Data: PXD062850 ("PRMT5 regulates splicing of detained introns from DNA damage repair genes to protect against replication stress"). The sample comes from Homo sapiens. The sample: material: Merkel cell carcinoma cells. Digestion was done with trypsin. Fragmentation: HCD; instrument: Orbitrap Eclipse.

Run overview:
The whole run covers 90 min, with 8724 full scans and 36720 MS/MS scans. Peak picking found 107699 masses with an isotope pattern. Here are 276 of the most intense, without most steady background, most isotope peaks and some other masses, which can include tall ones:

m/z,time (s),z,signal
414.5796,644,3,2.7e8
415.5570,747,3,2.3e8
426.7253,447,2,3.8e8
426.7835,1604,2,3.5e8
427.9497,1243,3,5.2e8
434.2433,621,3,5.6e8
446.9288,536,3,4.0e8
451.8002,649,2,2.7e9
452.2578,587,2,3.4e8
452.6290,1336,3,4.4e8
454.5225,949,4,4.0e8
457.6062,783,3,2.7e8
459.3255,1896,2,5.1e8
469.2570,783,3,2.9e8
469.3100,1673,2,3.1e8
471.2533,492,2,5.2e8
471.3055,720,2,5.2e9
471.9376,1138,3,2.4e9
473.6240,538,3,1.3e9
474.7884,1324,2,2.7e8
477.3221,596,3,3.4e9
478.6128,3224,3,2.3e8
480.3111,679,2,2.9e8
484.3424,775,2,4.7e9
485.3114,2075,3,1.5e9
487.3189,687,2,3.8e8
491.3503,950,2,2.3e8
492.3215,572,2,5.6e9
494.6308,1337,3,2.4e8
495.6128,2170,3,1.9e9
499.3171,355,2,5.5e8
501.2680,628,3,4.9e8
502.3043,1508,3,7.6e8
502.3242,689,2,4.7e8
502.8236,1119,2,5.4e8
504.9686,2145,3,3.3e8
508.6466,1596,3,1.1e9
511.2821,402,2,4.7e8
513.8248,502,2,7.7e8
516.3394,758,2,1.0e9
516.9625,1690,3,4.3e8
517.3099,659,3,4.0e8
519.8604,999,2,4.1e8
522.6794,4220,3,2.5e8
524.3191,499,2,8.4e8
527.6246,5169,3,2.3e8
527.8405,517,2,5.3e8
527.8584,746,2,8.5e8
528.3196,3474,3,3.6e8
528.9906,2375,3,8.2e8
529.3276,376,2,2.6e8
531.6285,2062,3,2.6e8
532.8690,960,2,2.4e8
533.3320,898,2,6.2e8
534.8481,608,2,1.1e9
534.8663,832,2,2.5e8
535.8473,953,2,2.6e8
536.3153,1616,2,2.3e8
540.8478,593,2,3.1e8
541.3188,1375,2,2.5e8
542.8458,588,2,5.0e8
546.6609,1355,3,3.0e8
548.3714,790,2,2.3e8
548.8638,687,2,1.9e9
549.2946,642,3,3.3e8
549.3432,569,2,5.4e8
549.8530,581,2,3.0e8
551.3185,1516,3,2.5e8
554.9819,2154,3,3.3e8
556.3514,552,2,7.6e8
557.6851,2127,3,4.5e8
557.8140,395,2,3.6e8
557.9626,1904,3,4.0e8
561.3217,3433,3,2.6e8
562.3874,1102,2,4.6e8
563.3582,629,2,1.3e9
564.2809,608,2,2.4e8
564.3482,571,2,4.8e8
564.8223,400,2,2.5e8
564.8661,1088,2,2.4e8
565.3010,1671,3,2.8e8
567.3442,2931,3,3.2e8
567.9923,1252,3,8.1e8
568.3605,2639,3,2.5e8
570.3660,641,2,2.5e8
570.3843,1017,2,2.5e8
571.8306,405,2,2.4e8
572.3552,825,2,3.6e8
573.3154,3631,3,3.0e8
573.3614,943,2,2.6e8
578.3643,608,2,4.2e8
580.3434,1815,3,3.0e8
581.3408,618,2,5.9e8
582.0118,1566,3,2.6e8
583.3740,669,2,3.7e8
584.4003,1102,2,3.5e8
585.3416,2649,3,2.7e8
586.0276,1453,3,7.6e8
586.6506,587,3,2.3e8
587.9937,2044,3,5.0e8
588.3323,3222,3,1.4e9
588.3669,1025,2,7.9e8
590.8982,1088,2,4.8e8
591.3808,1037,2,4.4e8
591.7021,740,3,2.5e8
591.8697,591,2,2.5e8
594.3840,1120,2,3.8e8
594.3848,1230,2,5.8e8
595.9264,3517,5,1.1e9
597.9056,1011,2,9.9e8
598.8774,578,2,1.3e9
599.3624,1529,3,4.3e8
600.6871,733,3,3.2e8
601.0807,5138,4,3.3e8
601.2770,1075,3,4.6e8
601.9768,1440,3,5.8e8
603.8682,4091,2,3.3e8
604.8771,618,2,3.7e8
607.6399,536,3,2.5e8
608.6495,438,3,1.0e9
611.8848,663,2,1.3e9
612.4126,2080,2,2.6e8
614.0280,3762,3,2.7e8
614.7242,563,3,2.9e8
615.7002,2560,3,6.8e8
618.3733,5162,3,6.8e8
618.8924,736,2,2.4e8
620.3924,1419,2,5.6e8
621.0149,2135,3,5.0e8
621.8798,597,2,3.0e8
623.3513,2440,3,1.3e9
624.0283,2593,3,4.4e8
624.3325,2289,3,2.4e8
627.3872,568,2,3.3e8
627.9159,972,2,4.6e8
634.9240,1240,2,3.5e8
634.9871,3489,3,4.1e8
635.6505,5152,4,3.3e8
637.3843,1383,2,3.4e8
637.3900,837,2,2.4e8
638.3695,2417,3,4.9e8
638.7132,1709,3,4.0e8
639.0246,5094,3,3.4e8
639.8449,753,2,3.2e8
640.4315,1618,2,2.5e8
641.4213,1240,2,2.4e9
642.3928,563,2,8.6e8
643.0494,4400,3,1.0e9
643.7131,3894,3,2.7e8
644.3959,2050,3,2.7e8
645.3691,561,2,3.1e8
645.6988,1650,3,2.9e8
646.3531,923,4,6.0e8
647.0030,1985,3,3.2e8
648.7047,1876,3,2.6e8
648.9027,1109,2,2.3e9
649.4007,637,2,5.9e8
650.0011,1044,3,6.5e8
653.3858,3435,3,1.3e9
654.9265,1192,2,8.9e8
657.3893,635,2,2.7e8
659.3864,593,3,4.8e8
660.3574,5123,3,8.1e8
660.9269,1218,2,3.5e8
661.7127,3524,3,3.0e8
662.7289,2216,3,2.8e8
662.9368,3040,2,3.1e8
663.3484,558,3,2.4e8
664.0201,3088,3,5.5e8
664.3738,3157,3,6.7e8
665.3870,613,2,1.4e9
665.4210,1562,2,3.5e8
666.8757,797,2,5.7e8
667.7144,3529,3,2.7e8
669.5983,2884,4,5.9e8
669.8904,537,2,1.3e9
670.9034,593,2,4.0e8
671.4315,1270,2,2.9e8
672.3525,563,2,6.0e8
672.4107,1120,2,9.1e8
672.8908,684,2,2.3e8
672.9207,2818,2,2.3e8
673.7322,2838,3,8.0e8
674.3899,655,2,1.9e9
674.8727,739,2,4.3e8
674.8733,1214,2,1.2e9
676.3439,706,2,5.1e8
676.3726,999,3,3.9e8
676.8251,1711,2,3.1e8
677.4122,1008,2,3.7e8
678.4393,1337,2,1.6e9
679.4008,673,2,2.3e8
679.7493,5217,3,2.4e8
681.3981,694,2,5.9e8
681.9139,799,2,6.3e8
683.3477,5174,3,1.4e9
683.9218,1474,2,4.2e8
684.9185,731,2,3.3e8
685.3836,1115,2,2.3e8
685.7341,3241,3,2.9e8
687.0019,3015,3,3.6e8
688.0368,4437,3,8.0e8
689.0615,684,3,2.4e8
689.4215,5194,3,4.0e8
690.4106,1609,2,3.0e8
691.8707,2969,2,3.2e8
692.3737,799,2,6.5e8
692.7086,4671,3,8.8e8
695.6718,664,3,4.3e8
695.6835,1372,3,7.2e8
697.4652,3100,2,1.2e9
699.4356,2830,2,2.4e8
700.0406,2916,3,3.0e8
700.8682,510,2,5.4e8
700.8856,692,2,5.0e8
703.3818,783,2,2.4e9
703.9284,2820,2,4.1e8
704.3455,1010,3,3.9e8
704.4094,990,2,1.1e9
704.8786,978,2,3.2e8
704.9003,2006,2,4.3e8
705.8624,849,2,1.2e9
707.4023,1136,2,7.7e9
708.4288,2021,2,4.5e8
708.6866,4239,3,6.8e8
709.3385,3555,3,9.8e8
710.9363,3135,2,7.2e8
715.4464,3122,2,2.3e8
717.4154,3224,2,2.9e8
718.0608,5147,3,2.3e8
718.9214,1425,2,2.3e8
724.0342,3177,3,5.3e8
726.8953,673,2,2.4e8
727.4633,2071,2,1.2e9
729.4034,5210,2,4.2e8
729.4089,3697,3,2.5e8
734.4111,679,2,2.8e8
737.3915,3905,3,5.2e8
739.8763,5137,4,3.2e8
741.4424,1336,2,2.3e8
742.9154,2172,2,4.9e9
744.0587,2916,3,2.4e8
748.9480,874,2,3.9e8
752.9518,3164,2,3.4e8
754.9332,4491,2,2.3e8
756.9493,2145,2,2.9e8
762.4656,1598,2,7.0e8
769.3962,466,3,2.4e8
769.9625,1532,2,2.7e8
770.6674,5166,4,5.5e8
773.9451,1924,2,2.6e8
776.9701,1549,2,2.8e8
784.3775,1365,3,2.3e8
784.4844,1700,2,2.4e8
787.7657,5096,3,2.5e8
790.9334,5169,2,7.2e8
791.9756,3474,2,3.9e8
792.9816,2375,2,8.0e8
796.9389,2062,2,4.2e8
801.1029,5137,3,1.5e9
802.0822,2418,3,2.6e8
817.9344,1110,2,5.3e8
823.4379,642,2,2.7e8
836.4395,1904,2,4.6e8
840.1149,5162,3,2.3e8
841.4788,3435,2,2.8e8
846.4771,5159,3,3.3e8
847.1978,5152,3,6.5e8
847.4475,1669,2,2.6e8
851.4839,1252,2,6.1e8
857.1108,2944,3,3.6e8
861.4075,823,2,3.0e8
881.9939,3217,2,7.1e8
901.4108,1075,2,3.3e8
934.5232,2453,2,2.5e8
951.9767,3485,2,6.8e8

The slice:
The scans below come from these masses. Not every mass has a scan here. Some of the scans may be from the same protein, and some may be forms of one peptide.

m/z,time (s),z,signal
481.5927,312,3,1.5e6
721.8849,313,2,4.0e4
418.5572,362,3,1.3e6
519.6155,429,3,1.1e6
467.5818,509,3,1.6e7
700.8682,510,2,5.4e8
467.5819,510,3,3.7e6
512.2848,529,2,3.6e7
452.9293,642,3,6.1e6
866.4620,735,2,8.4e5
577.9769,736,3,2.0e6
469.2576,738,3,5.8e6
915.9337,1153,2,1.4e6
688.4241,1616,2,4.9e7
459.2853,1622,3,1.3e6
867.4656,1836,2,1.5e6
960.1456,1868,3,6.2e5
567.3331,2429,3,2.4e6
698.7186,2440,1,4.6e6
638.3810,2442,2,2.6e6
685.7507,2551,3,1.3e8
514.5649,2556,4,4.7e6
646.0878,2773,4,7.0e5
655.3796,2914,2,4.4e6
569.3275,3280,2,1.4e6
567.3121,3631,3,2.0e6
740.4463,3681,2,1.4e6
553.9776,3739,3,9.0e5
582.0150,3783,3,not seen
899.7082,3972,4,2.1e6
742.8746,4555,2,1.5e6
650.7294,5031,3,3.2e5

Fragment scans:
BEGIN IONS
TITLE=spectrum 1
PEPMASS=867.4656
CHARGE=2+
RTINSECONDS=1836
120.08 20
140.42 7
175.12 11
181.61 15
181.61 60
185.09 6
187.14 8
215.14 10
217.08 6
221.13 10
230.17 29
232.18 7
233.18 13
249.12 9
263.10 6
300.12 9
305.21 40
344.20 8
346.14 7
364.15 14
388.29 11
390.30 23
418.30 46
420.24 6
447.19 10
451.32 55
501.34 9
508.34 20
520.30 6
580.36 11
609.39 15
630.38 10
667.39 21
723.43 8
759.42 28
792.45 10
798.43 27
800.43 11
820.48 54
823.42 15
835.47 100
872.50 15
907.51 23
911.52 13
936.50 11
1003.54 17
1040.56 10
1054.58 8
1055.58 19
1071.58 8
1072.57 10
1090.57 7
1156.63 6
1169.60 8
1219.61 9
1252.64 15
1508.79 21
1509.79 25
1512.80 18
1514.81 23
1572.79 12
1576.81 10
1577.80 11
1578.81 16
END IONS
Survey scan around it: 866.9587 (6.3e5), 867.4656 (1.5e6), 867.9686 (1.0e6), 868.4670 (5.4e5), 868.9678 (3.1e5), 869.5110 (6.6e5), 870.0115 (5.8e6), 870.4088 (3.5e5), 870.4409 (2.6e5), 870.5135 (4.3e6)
Hits:
  [+304.2071]-LM[+15.9949]EEIMSEK[+304.2071] (very high)
From: Probable ATP-dependent RNA helicase DDX5 (DDX5, P17844)
What each peak is: 835.47 is prec-64(2+), 451.32 is y1, 418.30 is b1, 305.21 is whole tag, 759.42 is b4-64, 798.43 is y4, 390.30 is a1, 667.39 is y3, 1003.54 is b6-64, 872.50 is b5-64, 1252.64 is y8-64, 823.42 is b4, 911.52 is y5, 580.36 is y2, 936.50 is b5, 1040.56 is y6, 630.38 is b3-64, 501.34 is b2-64, 1219.61 is b8-64, 1169.60 is y7, 1090.57 is b7-64

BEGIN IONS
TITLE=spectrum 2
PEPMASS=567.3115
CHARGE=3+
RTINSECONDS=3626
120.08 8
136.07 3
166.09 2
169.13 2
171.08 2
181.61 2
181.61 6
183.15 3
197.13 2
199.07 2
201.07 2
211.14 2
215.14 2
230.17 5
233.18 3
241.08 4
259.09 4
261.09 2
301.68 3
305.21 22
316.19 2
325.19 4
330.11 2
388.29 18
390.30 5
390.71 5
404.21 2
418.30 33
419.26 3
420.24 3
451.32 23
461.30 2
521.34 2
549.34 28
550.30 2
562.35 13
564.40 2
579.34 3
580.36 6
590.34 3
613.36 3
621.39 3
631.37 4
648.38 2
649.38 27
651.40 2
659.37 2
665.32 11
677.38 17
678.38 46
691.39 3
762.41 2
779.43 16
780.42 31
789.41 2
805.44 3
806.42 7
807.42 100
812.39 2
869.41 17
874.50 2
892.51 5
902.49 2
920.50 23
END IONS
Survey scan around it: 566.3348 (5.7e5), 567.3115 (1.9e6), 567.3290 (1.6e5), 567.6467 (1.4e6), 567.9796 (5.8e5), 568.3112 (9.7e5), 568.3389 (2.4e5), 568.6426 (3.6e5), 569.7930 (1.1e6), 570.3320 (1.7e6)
Relative to scan 1, this peptide measures about 34.00 Da lighter. Recurring here: that scan's b1, y1 and y2.
Hits:
  [+304.2071]-LMEEIMS[-18.0106]EK[+304.2071] (high)
From: Probable ATP-dependent RNA helicase DDX5 (DDX5, P17844)
What each peak is: 807.42 is b4, 678.38 is b3, 418.30 is b1, 780.42 is y4, 549.34 is b2, 649.38 is y3, 451.32 is y1, 920.50 is b5, 305.21 is whole tag, 779.43 is a4, 562.35 is y2-18, 580.36 is y2, 390.71 is y4(2+), 390.30 is a1, 892.51 is a5, 631.37 is y3-18, 241.08 is internal EE-18, 259.09 is internal EE, 325.19 is y3(2+), 199.07 is internal S[-18.0106]E, 521.34 is a2, 201.07 is internal MS[-18.0106], 902.49 is b5-18, 789.41 is b4-18, 762.41 is y4-18, 261.09 is internal ME, 330.11 is internal MS[-18.0106]E, 171.08 is internal S[-18.0106]E-28, 316.19 is y3-18(2+)

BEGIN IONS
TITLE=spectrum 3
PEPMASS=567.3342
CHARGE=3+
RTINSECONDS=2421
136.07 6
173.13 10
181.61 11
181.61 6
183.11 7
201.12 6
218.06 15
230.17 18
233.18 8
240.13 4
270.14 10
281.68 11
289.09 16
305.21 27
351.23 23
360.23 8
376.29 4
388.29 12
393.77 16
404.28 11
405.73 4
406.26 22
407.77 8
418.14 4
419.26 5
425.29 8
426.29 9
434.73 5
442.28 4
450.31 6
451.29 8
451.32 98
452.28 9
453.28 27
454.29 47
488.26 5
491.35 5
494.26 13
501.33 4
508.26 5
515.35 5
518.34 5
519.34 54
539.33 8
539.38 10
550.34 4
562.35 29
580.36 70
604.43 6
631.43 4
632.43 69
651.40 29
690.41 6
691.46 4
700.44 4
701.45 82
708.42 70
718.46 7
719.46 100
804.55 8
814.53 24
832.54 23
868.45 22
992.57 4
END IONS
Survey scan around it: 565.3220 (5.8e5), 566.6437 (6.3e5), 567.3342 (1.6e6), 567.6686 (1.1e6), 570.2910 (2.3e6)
Hits:
  [+304.2071]-TLLSLC[+57.0215]GAEK[+304.2071] (very high)
From: Ubiquitin carboxyl-terminal hydrolase 24 (USP24, Q9UPU5)
What each peak is: 719.46 is b4, 451.32 is y1, 701.45 is b4-18, 580.36 is y2, 708.42 is y4, 632.43 is b3, 519.34 is b2, 651.40 is y3, 562.35 is y2-18, 305.21 is whole tag, 814.53 is b5-18, 832.54 is b5, 406.26 is b1, 868.45 is y5, 289.09 is internal C[+57.0215]GA, 218.06 is internal C[+57.0215]G, 281.68 is y2-18(2+), 173.13 is internal LS-28, 804.55 is a5, 183.11 is internal LS-18, 690.41 is y4-18, 604.43 is a3, 201.12 is internal LS, 434.73 is y5(2+), 491.35 is a2, 992.57 is b6, 691.46 is a4, 501.33 is b2-18, 418.14 is internal C[+57.0215]GAE

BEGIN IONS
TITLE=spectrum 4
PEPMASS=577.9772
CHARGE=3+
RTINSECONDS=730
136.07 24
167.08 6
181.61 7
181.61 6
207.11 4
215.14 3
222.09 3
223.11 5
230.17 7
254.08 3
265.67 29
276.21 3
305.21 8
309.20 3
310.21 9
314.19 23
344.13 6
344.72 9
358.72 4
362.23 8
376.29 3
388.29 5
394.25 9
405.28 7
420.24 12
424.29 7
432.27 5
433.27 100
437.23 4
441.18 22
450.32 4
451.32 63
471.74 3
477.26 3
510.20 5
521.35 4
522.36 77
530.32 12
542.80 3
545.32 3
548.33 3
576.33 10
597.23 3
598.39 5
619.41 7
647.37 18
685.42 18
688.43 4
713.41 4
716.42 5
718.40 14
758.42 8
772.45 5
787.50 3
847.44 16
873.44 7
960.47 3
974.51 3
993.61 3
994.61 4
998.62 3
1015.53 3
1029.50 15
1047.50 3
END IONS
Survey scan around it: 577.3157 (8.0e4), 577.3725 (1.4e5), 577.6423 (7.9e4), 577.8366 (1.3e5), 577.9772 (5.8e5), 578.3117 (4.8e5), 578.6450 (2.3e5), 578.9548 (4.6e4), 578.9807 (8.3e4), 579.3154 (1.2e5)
Hits:
  [+304.2071]-GAPPMDSSYAK[+304.2071] (very high)
From: Myocardin-related transcription factor A (MRTFA, Q969V6)
What each peak is: 433.27 is b2, 522.36 is y2, 451.32 is y1, 136.07 is imm Y, 441.18 is internal PPMD, 685.42 is y3, 1029.50 is b8-18, 530.32 is b3, 758.42 is b5, 305.21 is whole tag, 362.23 is b1, 405.28 is a2, 873.44 is b6, 344.13 is internal PMD, 772.45 is y4, 974.51 is y6, 1047.50 is b8, 960.47 is b7

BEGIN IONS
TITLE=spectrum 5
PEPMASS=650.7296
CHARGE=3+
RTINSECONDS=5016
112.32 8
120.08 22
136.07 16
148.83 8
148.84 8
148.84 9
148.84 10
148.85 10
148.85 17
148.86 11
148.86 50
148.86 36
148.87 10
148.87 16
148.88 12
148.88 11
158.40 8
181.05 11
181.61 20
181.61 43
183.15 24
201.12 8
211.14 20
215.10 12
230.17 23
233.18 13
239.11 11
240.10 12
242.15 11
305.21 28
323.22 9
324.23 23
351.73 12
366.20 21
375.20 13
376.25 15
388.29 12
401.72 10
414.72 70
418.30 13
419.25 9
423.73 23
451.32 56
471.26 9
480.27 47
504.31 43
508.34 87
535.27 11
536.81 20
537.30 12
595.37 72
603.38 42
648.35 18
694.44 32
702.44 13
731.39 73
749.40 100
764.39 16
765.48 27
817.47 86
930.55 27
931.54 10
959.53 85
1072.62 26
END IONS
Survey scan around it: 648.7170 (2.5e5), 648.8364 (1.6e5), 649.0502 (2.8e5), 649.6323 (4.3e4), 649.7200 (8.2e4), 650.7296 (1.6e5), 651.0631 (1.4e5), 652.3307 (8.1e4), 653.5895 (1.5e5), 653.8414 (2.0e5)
Hits:
  [+304.2071]-DDLTPLLLAVSGK[+304.2071] (very high)
From: Ankyrin repeat domain-containing protein 26 (ANKRD26, Q9UPS8)
What each peak is: 749.40 is b4, 508.34 is y2, 959.53 is b6, 731.39 is b4-18, 595.37 is y3, 451.32 is y1, 694.44 is y4, 305.21 is whole tag, 765.48 is y5, 1072.62 is b7, 324.23 is internal PLL, 648.35 is b3, 535.27 is b2, 931.54 is a6

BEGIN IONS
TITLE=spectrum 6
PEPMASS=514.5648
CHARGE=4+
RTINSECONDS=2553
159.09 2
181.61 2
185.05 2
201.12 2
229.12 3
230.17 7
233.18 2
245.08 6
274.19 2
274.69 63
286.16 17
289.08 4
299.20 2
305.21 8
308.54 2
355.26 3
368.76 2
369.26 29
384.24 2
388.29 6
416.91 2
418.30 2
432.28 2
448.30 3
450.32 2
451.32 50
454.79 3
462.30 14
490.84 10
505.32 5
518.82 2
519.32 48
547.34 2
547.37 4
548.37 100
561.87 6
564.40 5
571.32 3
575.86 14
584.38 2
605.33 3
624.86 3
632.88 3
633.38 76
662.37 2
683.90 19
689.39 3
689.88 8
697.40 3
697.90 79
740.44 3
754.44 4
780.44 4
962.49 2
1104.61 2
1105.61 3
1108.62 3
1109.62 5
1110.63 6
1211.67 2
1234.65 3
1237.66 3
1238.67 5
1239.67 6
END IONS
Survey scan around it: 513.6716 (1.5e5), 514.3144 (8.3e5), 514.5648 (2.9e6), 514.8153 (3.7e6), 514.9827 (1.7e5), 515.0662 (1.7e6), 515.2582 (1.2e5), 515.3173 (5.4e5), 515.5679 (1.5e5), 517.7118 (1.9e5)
Hits:
  [+304.2071]-K[+304.2071]WNLDELPK[+304.2071] (very high)
From: Probable ATP-dependent RNA helicase DDX5 (DDX5, P17844)
What each peak is: 548.37 is y2, 697.90 is b6(2+), 633.38 is b5(2+), 274.69 is y2(2+), 451.32 is y1, 519.32 is b3(2+), 369.26 is b1(2+), 462.30 is b2(2+), 575.86 is b4(2+), 305.21 is whole tag, 245.08 is internal DE, 754.44 is b7(2+), 624.86 is b5-17(2+), 229.12 is internal LD, 689.39 is b6-17(2+), 159.09 is imm W, 201.12 is internal LD-28

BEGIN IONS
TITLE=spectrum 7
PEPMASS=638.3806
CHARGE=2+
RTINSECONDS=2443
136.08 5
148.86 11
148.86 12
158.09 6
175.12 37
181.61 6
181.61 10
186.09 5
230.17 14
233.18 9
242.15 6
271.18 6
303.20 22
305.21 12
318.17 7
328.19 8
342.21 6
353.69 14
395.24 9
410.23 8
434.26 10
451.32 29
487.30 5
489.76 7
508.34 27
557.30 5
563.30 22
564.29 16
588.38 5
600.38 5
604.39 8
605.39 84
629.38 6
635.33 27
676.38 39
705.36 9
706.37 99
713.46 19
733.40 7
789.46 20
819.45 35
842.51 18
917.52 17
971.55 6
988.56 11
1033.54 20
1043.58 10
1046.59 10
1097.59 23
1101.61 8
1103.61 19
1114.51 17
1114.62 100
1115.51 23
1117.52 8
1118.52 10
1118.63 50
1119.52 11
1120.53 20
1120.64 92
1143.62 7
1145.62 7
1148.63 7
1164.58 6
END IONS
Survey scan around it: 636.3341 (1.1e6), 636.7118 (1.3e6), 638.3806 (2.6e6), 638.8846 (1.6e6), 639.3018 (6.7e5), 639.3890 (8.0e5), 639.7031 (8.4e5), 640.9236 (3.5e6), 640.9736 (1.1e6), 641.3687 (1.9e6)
Hits:
  [+304.2071]-EELLQALR (very high)
From: Exonuclease 3'-5' domain-containing protein 2 (EXD2, Q9NVH0)
What each peak is: 676.38 is b3, 175.12 is y1, 563.30 is b2, 789.46 is b4, 713.46 is y6, 842.51 is y7, 917.52 is b5, 305.21 is whole tag, 988.56 is b6, 434.26 is b1, 629.38 is prec-18(2+), 158.09 is y1-17, 271.18 is y2-17, 342.21 is y3-17, 600.38 is y5, 487.30 is y4

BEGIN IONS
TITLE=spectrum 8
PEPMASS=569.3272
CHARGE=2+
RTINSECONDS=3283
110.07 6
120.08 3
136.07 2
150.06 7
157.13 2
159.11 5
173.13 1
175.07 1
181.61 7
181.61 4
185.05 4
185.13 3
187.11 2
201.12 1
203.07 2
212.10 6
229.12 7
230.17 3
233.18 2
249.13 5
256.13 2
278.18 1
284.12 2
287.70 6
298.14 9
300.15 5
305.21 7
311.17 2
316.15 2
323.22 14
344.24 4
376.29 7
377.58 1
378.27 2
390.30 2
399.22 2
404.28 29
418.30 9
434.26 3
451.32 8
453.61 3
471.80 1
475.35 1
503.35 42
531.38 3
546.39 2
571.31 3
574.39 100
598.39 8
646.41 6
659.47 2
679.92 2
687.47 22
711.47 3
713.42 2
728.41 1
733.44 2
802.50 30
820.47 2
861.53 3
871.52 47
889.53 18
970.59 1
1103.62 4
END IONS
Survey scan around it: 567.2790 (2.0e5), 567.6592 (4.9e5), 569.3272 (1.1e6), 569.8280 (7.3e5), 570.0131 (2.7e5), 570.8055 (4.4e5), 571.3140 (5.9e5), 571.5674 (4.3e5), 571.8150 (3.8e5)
Hits:
  [+304.2071]-VVALDSVM (very high)
From: Zinc finger protein 770 (ZNF770, Q6IQ21)
What each peak is: 574.39 is b3, 871.52 is b6-18, 503.35 is b2, 802.50 is b5, 404.28 is b1, 687.47 is b4, 889.53 is b6, 298.14 is internal LDS-18, 229.12 is internal LD, 150.06 is y1, 376.29 is a1, 305.21 is whole tag, 249.13 is y2, 300.15 is internal ALD, 159.11 is internal SV-28, 185.05 is internal DS-18, 185.13 is internal AL, 861.53 is a6, 659.47 is a4, 157.13 is internal AL-28, 203.07 is internal DS, 546.39 is a3, 187.11 is internal SV, 316.15 is internal LDS, 399.22 is internal VALD, 201.12 is internal LD-28, 970.59 is b7-18, 475.35 is a2, 175.07 is internal DS-28

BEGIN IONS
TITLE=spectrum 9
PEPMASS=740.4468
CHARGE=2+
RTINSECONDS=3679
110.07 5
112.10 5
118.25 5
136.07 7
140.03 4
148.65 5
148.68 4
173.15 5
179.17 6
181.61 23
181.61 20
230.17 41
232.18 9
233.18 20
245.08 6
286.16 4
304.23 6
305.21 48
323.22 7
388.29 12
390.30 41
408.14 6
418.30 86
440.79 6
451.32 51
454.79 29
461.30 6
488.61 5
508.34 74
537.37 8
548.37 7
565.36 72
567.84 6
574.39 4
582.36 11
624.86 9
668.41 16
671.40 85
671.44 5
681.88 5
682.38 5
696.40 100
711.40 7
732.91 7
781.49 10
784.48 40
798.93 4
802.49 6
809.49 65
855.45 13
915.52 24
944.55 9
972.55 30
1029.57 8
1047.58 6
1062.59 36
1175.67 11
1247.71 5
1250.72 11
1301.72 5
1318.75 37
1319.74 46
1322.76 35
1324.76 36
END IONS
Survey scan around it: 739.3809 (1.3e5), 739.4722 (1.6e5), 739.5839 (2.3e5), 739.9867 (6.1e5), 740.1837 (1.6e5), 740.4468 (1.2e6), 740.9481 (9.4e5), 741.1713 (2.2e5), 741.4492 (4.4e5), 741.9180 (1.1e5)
Hits:
  [+304.2071]-LFMIYGK[+304.2071] (very high)
From: Oxysterol-binding protein-related protein 2 (OSBPL2, Q9H1P3)
What each peak is: 696.40 is b3, 418.30 is b1, 671.40 is y3, 508.34 is y2, 565.36 is b2, 809.49 is b4, 451.32 is y1, 305.21 is whole tag, 390.30 is a1, 784.48 is y4, 1062.59 is y6, 972.55 is b5, 915.52 is y5, 668.41 is a3, 781.49 is a4, 944.55 is a5, 1029.57 is b6, 537.37 is a2, 136.07 is imm Y

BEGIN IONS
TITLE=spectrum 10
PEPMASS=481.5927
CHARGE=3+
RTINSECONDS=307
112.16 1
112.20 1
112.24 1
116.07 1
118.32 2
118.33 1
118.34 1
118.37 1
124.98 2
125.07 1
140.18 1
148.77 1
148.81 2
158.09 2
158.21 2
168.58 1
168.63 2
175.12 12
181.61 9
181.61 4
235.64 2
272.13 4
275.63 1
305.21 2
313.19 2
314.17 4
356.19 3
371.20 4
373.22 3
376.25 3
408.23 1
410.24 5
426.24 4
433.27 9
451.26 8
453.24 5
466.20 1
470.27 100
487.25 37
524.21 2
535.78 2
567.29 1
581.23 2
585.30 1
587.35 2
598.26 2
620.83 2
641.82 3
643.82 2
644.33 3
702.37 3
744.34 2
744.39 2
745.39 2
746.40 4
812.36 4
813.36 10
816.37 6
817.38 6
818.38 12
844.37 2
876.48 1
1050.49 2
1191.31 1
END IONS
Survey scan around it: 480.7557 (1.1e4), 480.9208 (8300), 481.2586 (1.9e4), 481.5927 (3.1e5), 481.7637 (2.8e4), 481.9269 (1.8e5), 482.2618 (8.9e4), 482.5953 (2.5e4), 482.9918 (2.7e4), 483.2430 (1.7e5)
Hits:
  [+304.2071]-AGPGDRDPPTR (very high)
From: RNA-binding protein FXR2 (FXR2, P51116)
What each peak is: 470.27 is y4, 487.25 is b7(2+), 175.12 is y1, 433.27 is b2, 453.24 is y4-17, 272.13 is internal DR, 371.20 is y6(2+), 702.37 is b5, 376.25 is b1, 373.22 is y3, 356.19 is y3-17, 158.09 is y1-17, 535.78 is b8(2+), 235.64 is y4(2+), 587.35 is b4, 1050.49 is y10-17, 305.21 is whole tag, 585.30 is y5, 567.29 is y5-18

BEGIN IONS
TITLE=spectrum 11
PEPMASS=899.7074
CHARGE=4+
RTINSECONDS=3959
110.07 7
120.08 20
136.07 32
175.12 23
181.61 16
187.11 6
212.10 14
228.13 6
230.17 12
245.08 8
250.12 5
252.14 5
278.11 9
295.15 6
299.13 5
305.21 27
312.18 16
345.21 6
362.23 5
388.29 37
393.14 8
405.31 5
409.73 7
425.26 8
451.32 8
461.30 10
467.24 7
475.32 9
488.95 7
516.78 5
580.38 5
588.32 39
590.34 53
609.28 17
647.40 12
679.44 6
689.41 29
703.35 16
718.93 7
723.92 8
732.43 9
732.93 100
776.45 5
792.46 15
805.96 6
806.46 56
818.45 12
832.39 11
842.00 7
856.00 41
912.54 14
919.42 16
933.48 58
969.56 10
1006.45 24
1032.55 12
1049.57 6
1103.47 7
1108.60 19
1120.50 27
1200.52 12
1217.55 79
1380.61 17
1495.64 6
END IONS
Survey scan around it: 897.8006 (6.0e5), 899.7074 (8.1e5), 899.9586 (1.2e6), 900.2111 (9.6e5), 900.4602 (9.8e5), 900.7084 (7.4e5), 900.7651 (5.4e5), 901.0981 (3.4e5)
Hits:
  [+304.2071]-GLDVEDVK[+304.2071]FVINYDYPNSSEDYIHR (very high)
From: Probable ATP-dependent RNA helicase DDX5 (DDX5, P17844)
What each peak is: 732.93 is b8(2+), 1217.55 is y10, 933.48 is b6, 806.46 is b9(2+), 590.34 is b3, 856.00 is b10(2+), 588.32 is y4, 136.07 is imm Y, 689.41 is b4, 305.21 is whole tag, 1120.50 is y9, 1006.45 is y8, 175.12 is y1, 120.08 is imm F, 1108.60 is b14(2+), 609.28 is y10(2+), 1380.61 is y11, 312.18 is y2, 919.42 is y7, 703.35 is y5, 212.10 is internal PN, 912.54 is b11(2+), 818.45 is b5, 1032.55 is b7, 647.40 is internal DVK[+304.2071], 1200.52 is y10-17, 832.39 is y6, 969.56 is b12(2+), 475.32 is b2, 278.11 is internal NY, 393.14 is internal NYD, 425.26 is y3, 245.08 is internal ED, 723.92 is b8-18(2+), 110.07 is imm H, 1103.47 is y9-17, 1495.64 is y12, 228.13 is internal IN, 295.15 is y2-17, 679.44 is internal VK[+304.2071]F, 776.45 is internal EDVK[+304.2071], 362.23 is b1, 580.38 is internal K[+304.2071]F, 250.12 is internal NY-28, 299.13 is internal PNS

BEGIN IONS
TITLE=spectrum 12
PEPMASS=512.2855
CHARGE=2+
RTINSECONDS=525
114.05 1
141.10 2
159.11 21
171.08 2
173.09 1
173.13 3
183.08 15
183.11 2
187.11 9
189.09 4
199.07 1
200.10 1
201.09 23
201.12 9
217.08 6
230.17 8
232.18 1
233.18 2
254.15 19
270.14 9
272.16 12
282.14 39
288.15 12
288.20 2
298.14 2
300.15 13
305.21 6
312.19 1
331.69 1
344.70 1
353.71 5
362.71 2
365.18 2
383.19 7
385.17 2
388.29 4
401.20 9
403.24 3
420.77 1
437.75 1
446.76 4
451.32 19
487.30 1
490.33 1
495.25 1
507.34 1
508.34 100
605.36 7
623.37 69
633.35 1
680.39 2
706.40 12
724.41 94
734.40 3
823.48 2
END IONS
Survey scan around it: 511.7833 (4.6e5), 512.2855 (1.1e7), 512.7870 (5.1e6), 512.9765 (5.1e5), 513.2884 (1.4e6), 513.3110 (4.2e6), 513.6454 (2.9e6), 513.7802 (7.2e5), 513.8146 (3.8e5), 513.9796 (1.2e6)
Hits:
  [+42.0106]-ASVTDGK[+304.2071] (very high)
From: Ras-related protein Rab-3B (RAB3B, P20337)
What each peak is: 508.34 is y2, 724.41 is y4, 623.37 is y3, 282.14 is b3-18, 201.09 is b2, 159.11 is internal SV-28, 451.32 is y1, 183.08 is b2-18, 300.15 is b3, 706.40 is y4-18, 288.15 is internal SVT, 272.16 is a3, 401.20 is b4, 201.12 is internal VT, 270.14 is internal SVT-18, 187.11 is internal SV, 605.36 is y3-18, 383.19 is b4-18, 217.08 is internal TD, 305.21 is whole tag, 353.71 is y4-18(2+), 189.09 is internal TD-28, 446.76 is y6-18(2+), 173.13 is internal VT-28, 403.24 is y5-18(2+), 362.71 is y4(2+), 183.11 is internal VT-18, 823.48 is y5, 173.09 is a2, 114.05 is b1, 199.07 is internal TD-18, 490.33 is y2-18

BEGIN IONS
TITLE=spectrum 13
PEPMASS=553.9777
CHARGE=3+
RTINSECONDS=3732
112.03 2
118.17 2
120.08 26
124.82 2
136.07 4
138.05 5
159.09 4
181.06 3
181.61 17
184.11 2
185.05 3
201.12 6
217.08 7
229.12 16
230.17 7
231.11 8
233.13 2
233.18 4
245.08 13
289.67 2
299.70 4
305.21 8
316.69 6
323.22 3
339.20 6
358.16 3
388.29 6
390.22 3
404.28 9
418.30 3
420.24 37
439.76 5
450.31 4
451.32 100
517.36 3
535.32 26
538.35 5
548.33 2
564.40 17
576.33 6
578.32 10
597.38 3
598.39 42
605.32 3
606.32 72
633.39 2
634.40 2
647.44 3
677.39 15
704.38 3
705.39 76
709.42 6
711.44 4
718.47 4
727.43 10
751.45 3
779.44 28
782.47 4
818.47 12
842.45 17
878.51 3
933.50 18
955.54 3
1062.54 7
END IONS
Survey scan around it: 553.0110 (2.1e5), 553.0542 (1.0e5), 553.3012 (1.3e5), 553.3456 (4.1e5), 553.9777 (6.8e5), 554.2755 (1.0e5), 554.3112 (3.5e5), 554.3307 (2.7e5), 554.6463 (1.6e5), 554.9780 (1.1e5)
Hits:
  [+304.2071]-DWVLN[+0.9840]EFK[+304.2071] (very high)
From: Probable ATP-dependent RNA helicase DDX5 (DDX5, P17844)
What each peak is: 451.32 is y1, 705.39 is b3, 606.32 is b2, 598.39 is y2, 420.24 is b1, 120.08 is imm F, 933.50 is b5, 842.45 is y4, 229.12 is internal LN[+0.9840], 677.39 is a3, 245.08 is internal N[+0.9840]E, 818.47 is b4, 727.43 is y3, 578.32 is a2, 305.21 is whole tag, 1062.54 is b6, 217.08 is internal N[+0.9840]E-28, 201.12 is internal LN[+0.9840]-28, 709.42 is y3-18, 299.70 is y2(2+), 159.09 is imm W, 955.54 is y5, 358.16 is internal LN[+0.9840]E

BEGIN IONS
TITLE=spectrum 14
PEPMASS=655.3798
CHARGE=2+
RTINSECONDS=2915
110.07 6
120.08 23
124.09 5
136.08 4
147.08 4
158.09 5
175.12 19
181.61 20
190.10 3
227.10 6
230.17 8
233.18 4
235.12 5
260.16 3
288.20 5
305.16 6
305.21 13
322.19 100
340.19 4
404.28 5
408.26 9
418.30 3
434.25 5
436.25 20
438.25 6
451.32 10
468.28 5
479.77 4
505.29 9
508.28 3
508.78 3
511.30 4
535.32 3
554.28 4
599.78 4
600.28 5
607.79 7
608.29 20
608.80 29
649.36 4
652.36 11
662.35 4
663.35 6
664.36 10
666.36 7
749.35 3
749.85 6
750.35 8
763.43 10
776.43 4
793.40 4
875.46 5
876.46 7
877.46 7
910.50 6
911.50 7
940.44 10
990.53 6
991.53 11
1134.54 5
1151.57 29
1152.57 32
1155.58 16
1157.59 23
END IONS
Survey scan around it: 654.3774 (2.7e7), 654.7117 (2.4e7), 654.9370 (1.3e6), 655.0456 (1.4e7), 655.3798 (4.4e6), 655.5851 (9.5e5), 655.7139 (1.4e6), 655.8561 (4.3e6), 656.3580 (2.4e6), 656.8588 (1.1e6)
Hits: no peptide assigned

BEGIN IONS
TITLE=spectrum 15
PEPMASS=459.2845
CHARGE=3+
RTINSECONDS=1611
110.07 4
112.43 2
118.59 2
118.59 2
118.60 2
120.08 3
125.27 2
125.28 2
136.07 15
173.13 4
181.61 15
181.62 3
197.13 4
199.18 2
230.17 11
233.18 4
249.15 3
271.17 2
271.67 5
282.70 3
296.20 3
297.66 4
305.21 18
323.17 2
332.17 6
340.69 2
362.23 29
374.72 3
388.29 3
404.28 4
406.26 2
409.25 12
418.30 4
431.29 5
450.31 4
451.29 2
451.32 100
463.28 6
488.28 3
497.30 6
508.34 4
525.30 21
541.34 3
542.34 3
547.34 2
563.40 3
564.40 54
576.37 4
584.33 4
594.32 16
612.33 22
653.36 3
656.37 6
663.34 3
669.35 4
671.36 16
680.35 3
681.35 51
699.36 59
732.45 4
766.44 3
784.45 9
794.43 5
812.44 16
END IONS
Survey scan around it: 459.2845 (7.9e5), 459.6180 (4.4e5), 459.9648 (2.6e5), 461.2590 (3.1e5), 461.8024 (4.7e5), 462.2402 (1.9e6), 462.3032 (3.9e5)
Hits:
  [+304.2071]-GYSSLLK[+304.2071] (very high)
From: Probable ATP-dependent RNA helicase DDX5 (DDX5, P17844)
What each peak is: 451.32 is y1, 699.36 is b4, 564.40 is y2, 681.35 is b4-18, 362.23 is b1, 612.33 is b3, 525.30 is b2, 305.21 is whole tag, 812.44 is b5, 671.36 is a4, 594.32 is b3-18, 136.07 is imm Y, 784.45 is a5, 497.30 is a2, 794.43 is b5-18, 584.33 is a3, 282.70 is y2(2+)

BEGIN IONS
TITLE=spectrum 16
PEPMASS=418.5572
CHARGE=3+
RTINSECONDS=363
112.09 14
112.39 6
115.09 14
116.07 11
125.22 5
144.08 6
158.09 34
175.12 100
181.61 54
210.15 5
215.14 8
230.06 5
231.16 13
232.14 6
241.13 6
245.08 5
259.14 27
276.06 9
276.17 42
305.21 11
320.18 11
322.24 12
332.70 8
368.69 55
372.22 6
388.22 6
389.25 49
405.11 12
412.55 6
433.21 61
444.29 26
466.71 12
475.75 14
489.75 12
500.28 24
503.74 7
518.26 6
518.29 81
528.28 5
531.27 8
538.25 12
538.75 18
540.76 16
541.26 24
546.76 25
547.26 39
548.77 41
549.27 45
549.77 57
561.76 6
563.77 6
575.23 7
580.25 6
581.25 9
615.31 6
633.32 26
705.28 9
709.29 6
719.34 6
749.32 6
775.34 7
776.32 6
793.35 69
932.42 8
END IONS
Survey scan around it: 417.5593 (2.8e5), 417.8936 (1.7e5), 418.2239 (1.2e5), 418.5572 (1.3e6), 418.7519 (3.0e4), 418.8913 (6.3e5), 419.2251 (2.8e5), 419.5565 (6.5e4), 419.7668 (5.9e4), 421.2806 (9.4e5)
Hits:
  [+304.2071]-RC[+57.0215]DELTR (very high)
From: Probable ATP-dependent RNA helicase DDX5 (DDX5, P17844)
What each peak is: 175.12 is y1, 518.29 is y4, 793.35 is y6, 433.21 is b4(2+), 368.69 is b3(2+), 389.25 is y3, 276.17 is y2, 158.09 is y1-17, 259.14 is y2-17, 633.32 is y5, 500.28 is y4-18, 112.09 is imm R-17, 231.16 is b1(2+), 405.11 is internal C[+57.0215]DE, 489.75 is b5(2+), 305.21 is whole tag, 276.06 is internal C[+57.0215]D, 531.27 is b6-18(2+), 215.14 is internal LT, 775.34 is y6-18, 615.31 is y5-18, 372.22 is y3-17, 412.55 is prec-18(3+), 776.32 is y6-17, 719.34 is b3-17, 245.08 is internal DE

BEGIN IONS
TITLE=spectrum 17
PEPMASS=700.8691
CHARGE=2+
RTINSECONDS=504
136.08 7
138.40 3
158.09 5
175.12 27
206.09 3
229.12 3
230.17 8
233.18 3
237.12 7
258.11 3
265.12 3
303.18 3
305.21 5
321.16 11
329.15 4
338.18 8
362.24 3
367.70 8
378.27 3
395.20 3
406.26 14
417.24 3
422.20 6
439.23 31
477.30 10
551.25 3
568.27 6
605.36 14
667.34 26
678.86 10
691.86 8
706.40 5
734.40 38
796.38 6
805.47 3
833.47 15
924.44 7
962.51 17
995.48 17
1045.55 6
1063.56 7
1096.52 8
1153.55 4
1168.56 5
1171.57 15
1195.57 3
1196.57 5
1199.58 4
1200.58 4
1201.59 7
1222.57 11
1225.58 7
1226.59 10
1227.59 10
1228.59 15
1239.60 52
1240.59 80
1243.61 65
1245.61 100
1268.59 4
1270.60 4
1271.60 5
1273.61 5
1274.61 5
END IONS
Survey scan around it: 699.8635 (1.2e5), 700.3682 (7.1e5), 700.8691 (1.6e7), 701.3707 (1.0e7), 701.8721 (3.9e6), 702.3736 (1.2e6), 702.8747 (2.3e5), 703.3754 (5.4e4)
Hits:
  [+304.2071]-TAQEVETYR (very high)
From: Probable ATP-dependent RNA helicase DDX5 (DDX5, P17844)
What each peak is: 734.40 is b4, 439.23 is y3, 175.12 is y1, 667.34 is y5, 995.48 is y8, 962.51 is b6, 833.47 is b5, 605.36 is b3, 406.26 is b1, 321.16 is y2-17, 477.30 is b2, 691.86 is prec-18(2+), 338.18 is y2, 136.08 is imm Y, 1063.56 is b7, 924.44 is y7, 422.20 is y3-17, 1045.55 is b7-18, 796.38 is y6, 568.27 is y4, 158.09 is y1-17, 305.21 is whole tag, 706.40 is a4, 329.15 is internal AQE, 378.27 is a1, 805.47 is a5, 551.25 is y4-17

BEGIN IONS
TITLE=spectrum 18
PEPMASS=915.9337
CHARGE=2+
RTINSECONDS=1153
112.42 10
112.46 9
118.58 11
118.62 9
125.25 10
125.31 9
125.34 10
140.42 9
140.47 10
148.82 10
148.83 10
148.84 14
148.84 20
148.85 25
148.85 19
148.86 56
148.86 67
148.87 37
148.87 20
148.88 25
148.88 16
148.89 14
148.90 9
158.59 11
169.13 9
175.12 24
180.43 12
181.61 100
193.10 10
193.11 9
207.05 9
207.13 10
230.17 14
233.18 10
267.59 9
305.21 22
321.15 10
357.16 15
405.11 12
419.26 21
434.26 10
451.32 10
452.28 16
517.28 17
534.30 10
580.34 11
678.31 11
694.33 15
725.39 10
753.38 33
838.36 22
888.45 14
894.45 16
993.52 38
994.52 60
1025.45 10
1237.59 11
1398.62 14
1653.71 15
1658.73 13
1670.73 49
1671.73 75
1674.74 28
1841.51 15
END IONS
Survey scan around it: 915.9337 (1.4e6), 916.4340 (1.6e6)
Hits:
  [+304.2071]-EC[+57.0215]EDVSLC[+57.0215]PVYR (high)
From: Thrombospondin type-1 domain-containing protein 7B (THSD7B, Q9C0I4)
What each peak is: 993.52 is y8, 175.12 is y1, 838.36 is b4, 305.21 is whole tag, 517.28 is y4-17, 894.45 is y7, 694.33 is y5, 1237.59 is y10, 534.30 is y4, 434.26 is b1, 321.15 is y2-17

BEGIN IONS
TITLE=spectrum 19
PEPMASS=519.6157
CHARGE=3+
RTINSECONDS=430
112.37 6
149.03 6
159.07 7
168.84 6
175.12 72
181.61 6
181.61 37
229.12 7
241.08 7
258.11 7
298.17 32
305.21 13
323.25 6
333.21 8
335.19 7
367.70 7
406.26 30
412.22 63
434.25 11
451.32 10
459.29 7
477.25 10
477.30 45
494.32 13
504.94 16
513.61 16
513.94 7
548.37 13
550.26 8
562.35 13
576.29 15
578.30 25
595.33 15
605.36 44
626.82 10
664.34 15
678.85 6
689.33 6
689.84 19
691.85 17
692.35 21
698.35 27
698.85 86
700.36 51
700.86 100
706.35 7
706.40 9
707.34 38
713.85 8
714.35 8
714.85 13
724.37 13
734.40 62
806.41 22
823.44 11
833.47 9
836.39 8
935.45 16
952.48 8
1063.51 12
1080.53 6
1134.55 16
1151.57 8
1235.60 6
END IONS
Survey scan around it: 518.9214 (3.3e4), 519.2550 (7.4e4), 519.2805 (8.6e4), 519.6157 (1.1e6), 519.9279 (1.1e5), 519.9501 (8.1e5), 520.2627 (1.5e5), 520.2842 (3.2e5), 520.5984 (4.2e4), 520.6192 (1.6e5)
Compared with scan 17, the neutral mass is about 156.10 Da heavier. Recurring here: that scan's b1, b2, b3, b4, b5 and y1. Moved by the same mass: scan 17's y3 to 595.33 (y4 here), y4 to 724.37 (y5 here), y5 to 823.44 (y6 here), y6 to 952.48 (y7 here), y7 to 1080.53 (y8 here).
Hits:
  [+304.2071]-TAQEVETYRR (very high)
From: Probable ATP-dependent RNA helicase DDX5 (DDX5, P17844)
What each peak is: 175.12 is y1, 412.22 is y6(2+), 734.40 is b4, 477.30 is b2, 605.36 is b3, 707.34 is y5-17, 298.17 is y4(2+), 406.26 is b1, 578.30 is y4-17, 806.41 is y6-17, 1134.55 is y9-17, 935.45 is y7-17, 513.61 is prec-18(3+), 595.33 is y4, 576.29 is y9(2+), 724.37 is y5, 305.21 is whole tag, 1063.51 is y8-17, 823.44 is y6, 477.25 is y3-17, 706.40 is a4, 833.47 is b5, 1151.57 is y9, 952.48 is y7, 550.26 is internal ETYR, 706.35 is y5-18, 229.12 is internal EV, 258.11 is internal QE, 513.94 is prec-17(3+), 459.29 is b2-18, 1080.53 is y8

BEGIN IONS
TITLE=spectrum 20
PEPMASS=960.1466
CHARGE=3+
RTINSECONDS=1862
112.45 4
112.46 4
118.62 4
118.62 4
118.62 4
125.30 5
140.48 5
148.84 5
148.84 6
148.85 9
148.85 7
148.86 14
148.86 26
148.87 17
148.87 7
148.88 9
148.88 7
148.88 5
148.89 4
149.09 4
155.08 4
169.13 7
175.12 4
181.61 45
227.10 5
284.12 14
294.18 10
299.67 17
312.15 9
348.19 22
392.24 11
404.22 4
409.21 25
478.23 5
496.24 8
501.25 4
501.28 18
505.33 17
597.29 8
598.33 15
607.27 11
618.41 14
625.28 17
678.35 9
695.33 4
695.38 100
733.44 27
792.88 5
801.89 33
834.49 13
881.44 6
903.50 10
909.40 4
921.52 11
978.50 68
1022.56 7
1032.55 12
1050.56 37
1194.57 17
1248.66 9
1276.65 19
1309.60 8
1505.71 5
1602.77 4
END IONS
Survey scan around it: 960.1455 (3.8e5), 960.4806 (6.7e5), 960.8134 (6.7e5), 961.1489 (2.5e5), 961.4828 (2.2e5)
Hits:
  [+304.2071]-SLLDTSEPEPPVDSEPGEPPPASAR (very high)
From: RNA-binding protein FXR2 (FXR2, P51116)
What each peak is: 695.38 is y7, 978.50 is y10, 1050.56 is b7, 801.89 is y16(2+), 733.44 is b4, 409.21 is internal PPVD, 348.19 is y7(2+), 1276.65 is b9, 501.28 is y5, 1194.57 is y12, 505.33 is b2, 299.67 is y6(2+), 625.28 is internal PPVDSE, 598.33 is y6, 284.12 is internal EPG, 618.41 is b3, 834.49 is b5, 1032.55 is b7-18, 392.24 is b1, 921.52 is b6, 294.18 is internal PPV, 903.50 is b6-18, 678.35 is y7-17, 312.15 is internal PVD, 1248.66 is a9, 1309.60 is y13, 496.24 is internal PPVDS, 1022.56 is a7, 881.44 is y9, 478.23 is internal PGEPP, 1505.71 is y15, 227.10 is internal EP, 792.88 is y16-18(2+), 175.12 is y1, 404.22 is y4, 1602.77 is y16, 155.08 is internal PG

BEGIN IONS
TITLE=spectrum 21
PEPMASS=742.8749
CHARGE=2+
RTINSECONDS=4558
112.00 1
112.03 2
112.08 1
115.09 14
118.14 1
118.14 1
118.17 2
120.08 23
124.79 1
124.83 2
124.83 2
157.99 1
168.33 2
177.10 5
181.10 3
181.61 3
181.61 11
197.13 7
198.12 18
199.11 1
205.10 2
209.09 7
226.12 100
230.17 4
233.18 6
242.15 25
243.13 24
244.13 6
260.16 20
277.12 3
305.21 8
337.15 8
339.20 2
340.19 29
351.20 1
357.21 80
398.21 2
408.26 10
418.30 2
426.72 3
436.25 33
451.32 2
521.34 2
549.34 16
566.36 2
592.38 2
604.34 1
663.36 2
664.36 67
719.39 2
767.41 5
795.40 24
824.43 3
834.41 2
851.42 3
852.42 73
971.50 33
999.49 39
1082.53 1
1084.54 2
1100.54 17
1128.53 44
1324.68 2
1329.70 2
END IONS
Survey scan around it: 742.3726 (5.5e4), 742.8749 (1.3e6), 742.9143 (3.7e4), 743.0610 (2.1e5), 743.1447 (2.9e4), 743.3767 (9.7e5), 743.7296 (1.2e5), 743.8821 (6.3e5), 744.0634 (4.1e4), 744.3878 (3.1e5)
Hits:
  [+304.2071]-MLDMGFEPQI (very high)
From: Probable ATP-dependent RNA helicase DDX5 (DDX5, P17844) (or a close relative)
What each peak is: 226.12 is internal PQ, 357.21 is y3, 852.42 is b5, 664.36 is b3, 1128.53 is b7, 999.49 is b6, 971.50 is a6, 436.25 is b1, 340.19 is y3-17, 242.15 is y2-18, 795.40 is b4, 243.13 is y2-17, 120.08 is imm F, 260.16 is y2, 198.12 is internal PQ-28, 1100.54 is a7, 549.34 is b2, 408.26 is a1, 305.21 is whole tag, 767.41 is a4, 177.10 is internal GF-28, 277.12 is internal FE, 824.43 is a5, 521.34 is a2, 339.20 is y3-18, 205.10 is internal GF, 834.41 is b5-18

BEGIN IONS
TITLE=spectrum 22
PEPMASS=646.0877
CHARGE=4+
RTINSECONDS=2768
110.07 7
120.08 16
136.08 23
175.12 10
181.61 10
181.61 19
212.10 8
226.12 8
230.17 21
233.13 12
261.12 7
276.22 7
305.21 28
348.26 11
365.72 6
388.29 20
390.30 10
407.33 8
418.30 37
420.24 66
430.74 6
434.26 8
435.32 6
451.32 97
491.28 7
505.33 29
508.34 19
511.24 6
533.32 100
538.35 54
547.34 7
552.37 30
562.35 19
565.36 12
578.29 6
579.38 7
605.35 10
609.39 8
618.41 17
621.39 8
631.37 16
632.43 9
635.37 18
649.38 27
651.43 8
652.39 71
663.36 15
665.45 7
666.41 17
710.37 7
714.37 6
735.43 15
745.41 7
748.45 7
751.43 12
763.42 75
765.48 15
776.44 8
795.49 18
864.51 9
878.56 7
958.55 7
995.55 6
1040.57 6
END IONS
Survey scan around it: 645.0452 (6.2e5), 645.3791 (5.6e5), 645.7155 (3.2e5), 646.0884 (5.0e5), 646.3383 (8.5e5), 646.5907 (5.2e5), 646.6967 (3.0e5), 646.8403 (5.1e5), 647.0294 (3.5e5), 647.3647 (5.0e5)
Hits: unassigned

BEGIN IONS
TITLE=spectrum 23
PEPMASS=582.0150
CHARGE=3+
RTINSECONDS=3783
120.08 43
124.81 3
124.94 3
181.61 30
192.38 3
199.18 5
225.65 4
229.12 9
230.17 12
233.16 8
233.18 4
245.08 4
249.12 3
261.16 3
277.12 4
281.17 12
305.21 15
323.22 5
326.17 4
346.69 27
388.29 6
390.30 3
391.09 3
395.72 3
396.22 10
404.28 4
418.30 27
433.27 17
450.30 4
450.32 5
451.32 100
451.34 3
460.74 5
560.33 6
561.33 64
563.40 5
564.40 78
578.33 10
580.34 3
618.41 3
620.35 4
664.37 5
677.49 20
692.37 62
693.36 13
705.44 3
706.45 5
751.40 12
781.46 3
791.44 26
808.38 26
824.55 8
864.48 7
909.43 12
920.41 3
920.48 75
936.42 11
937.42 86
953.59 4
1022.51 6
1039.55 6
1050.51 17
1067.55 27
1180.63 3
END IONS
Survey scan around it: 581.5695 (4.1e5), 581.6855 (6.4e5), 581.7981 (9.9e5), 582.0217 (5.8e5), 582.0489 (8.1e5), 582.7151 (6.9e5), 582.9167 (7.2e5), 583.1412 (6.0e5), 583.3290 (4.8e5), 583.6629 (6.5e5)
Hits:
  [+304.2071]-QQMVEFLIK[+304.2071] (very high)
From: Ankyrin repeat domain-containing protein 26 (ANKRD26, Q9UPS8)
What each peak is: 451.32 is y1, 564.40 is y2, 920.48 is b5, 561.33 is b2, 692.37 is b3, 120.08 is imm F, 1067.55 is b6, 791.44 is b4, 677.49 is y3, 433.27 is b1, 305.21 is whole tag, 229.12 is internal VE, 824.55 is y4, 233.16 is internal FL-28, 1039.55 is a6, 664.37 is a3, 953.59 is y5, 277.12 is internal EF, 261.16 is internal FL, 1180.63 is b7, 249.12 is internal EF-28

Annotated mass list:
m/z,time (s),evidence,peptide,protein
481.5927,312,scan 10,[+304.2071]-AGPGDRDPPTR,FXR2
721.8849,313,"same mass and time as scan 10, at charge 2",[+304.2071]-AGPGDRDPPTR,FXR2
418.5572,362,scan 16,[+304.2071]-RC[+57.0215]DELTR,DDX5
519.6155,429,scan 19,[+304.2071]-TAQEVETYRR,DDX5
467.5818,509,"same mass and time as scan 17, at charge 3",[+304.2071]-TAQEVETYR,DDX5
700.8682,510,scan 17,[+304.2071]-TAQEVETYR,DDX5
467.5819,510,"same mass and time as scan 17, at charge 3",[+304.2071]-TAQEVETYR,DDX5
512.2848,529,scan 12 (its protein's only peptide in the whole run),[+42.0106]-ASVTDGK[+304.2071],RAB3B (rests on one peptide)
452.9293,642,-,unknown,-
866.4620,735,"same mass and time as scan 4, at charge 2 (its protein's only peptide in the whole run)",[+304.2071]-GAPPMDSSYAK[+304.2071],MRTFA (rests on one peptide)
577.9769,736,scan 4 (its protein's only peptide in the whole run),[+304.2071]-GAPPMDSSYAK[+304.2071],MRTFA (rests on one peptide)
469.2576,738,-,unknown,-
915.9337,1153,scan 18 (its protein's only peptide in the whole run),[+304.2071]-EC[+57.0215]EDVSLC[+57.0215]PVYR,THSD7B (rests on one peptide)
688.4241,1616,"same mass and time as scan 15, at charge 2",[+304.2071]-GYSSLLK[+304.2071],DDX5
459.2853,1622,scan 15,[+304.2071]-GYSSLLK[+304.2071],DDX5
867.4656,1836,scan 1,[+304.2071]-LM[+15.9949]EEIMSEK[+304.2071],DDX5
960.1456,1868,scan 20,[+304.2071]-SLLDTSEPEPPVDSEPGEPPPASAR,FXR2
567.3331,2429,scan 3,[+304.2071]-TLLSLC[+57.0215]GAEK[+304.2071],USP24
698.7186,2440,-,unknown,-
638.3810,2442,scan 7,[+304.2071]-EELLQALR,EXD2
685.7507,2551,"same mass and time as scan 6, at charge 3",[+304.2071]-K[+304.2071]WNLDELPK[+304.2071],DDX5
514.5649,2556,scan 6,[+304.2071]-K[+304.2071]WNLDELPK[+304.2071],DDX5
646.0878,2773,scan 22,unknown,-
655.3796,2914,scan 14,unknown,-
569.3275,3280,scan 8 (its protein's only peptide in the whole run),[+304.2071]-VVALDSVM,ZNF770 (rests on one peptide)
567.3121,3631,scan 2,[+304.2071]-LMEEIMS[-18.0106]EK[+304.2071],DDX5
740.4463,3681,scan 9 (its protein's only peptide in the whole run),[+304.2071]-LFMIYGK[+304.2071],OSBPL2 (rests on one peptide)
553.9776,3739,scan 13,[+304.2071]-DWVLN[+0.9840]EFK[+304.2071],DDX5
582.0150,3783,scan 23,[+304.2071]-QQMVEFLIK[+304.2071],ANKRD26
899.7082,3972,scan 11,[+304.2071]-GLDVEDVK[+304.2071]FVINYDYPNSSEDYIHR,DDX5
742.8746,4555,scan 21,[+304.2071]-MLDMGFEPQI,DDX5 (or a close relative)
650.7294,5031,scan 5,[+304.2071]-DDLTPLLLAVSGK[+304.2071],ANKRD26

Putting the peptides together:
- Scans 1, 2, 6, 11, 13, 15, 16, 17, 19 and 21: 9 peptides of Probable ATP-dependent RNA helicase DDX5 (DDX5, P17844). These scans cover residues 45-53, 69-78, 253-262, 332-340, 353-359, 381-388, 404-428 and 517-523 of its 614 residues. 1 of the peptides could also come from a close relative.
- Scans 5 and 23: 2 peptides of Ankyrin repeat domain-containing protein 26 (ANKRD26, Q9UPS8). These scans cover residues 178-190 and 192-200 of its 1710 residues.
- Scans 10 and 20: 2 peptides of RNA-binding protein FXR2 (FXR2, P51116). These scans cover residues 466-476 and 520-544 of its 673 residues.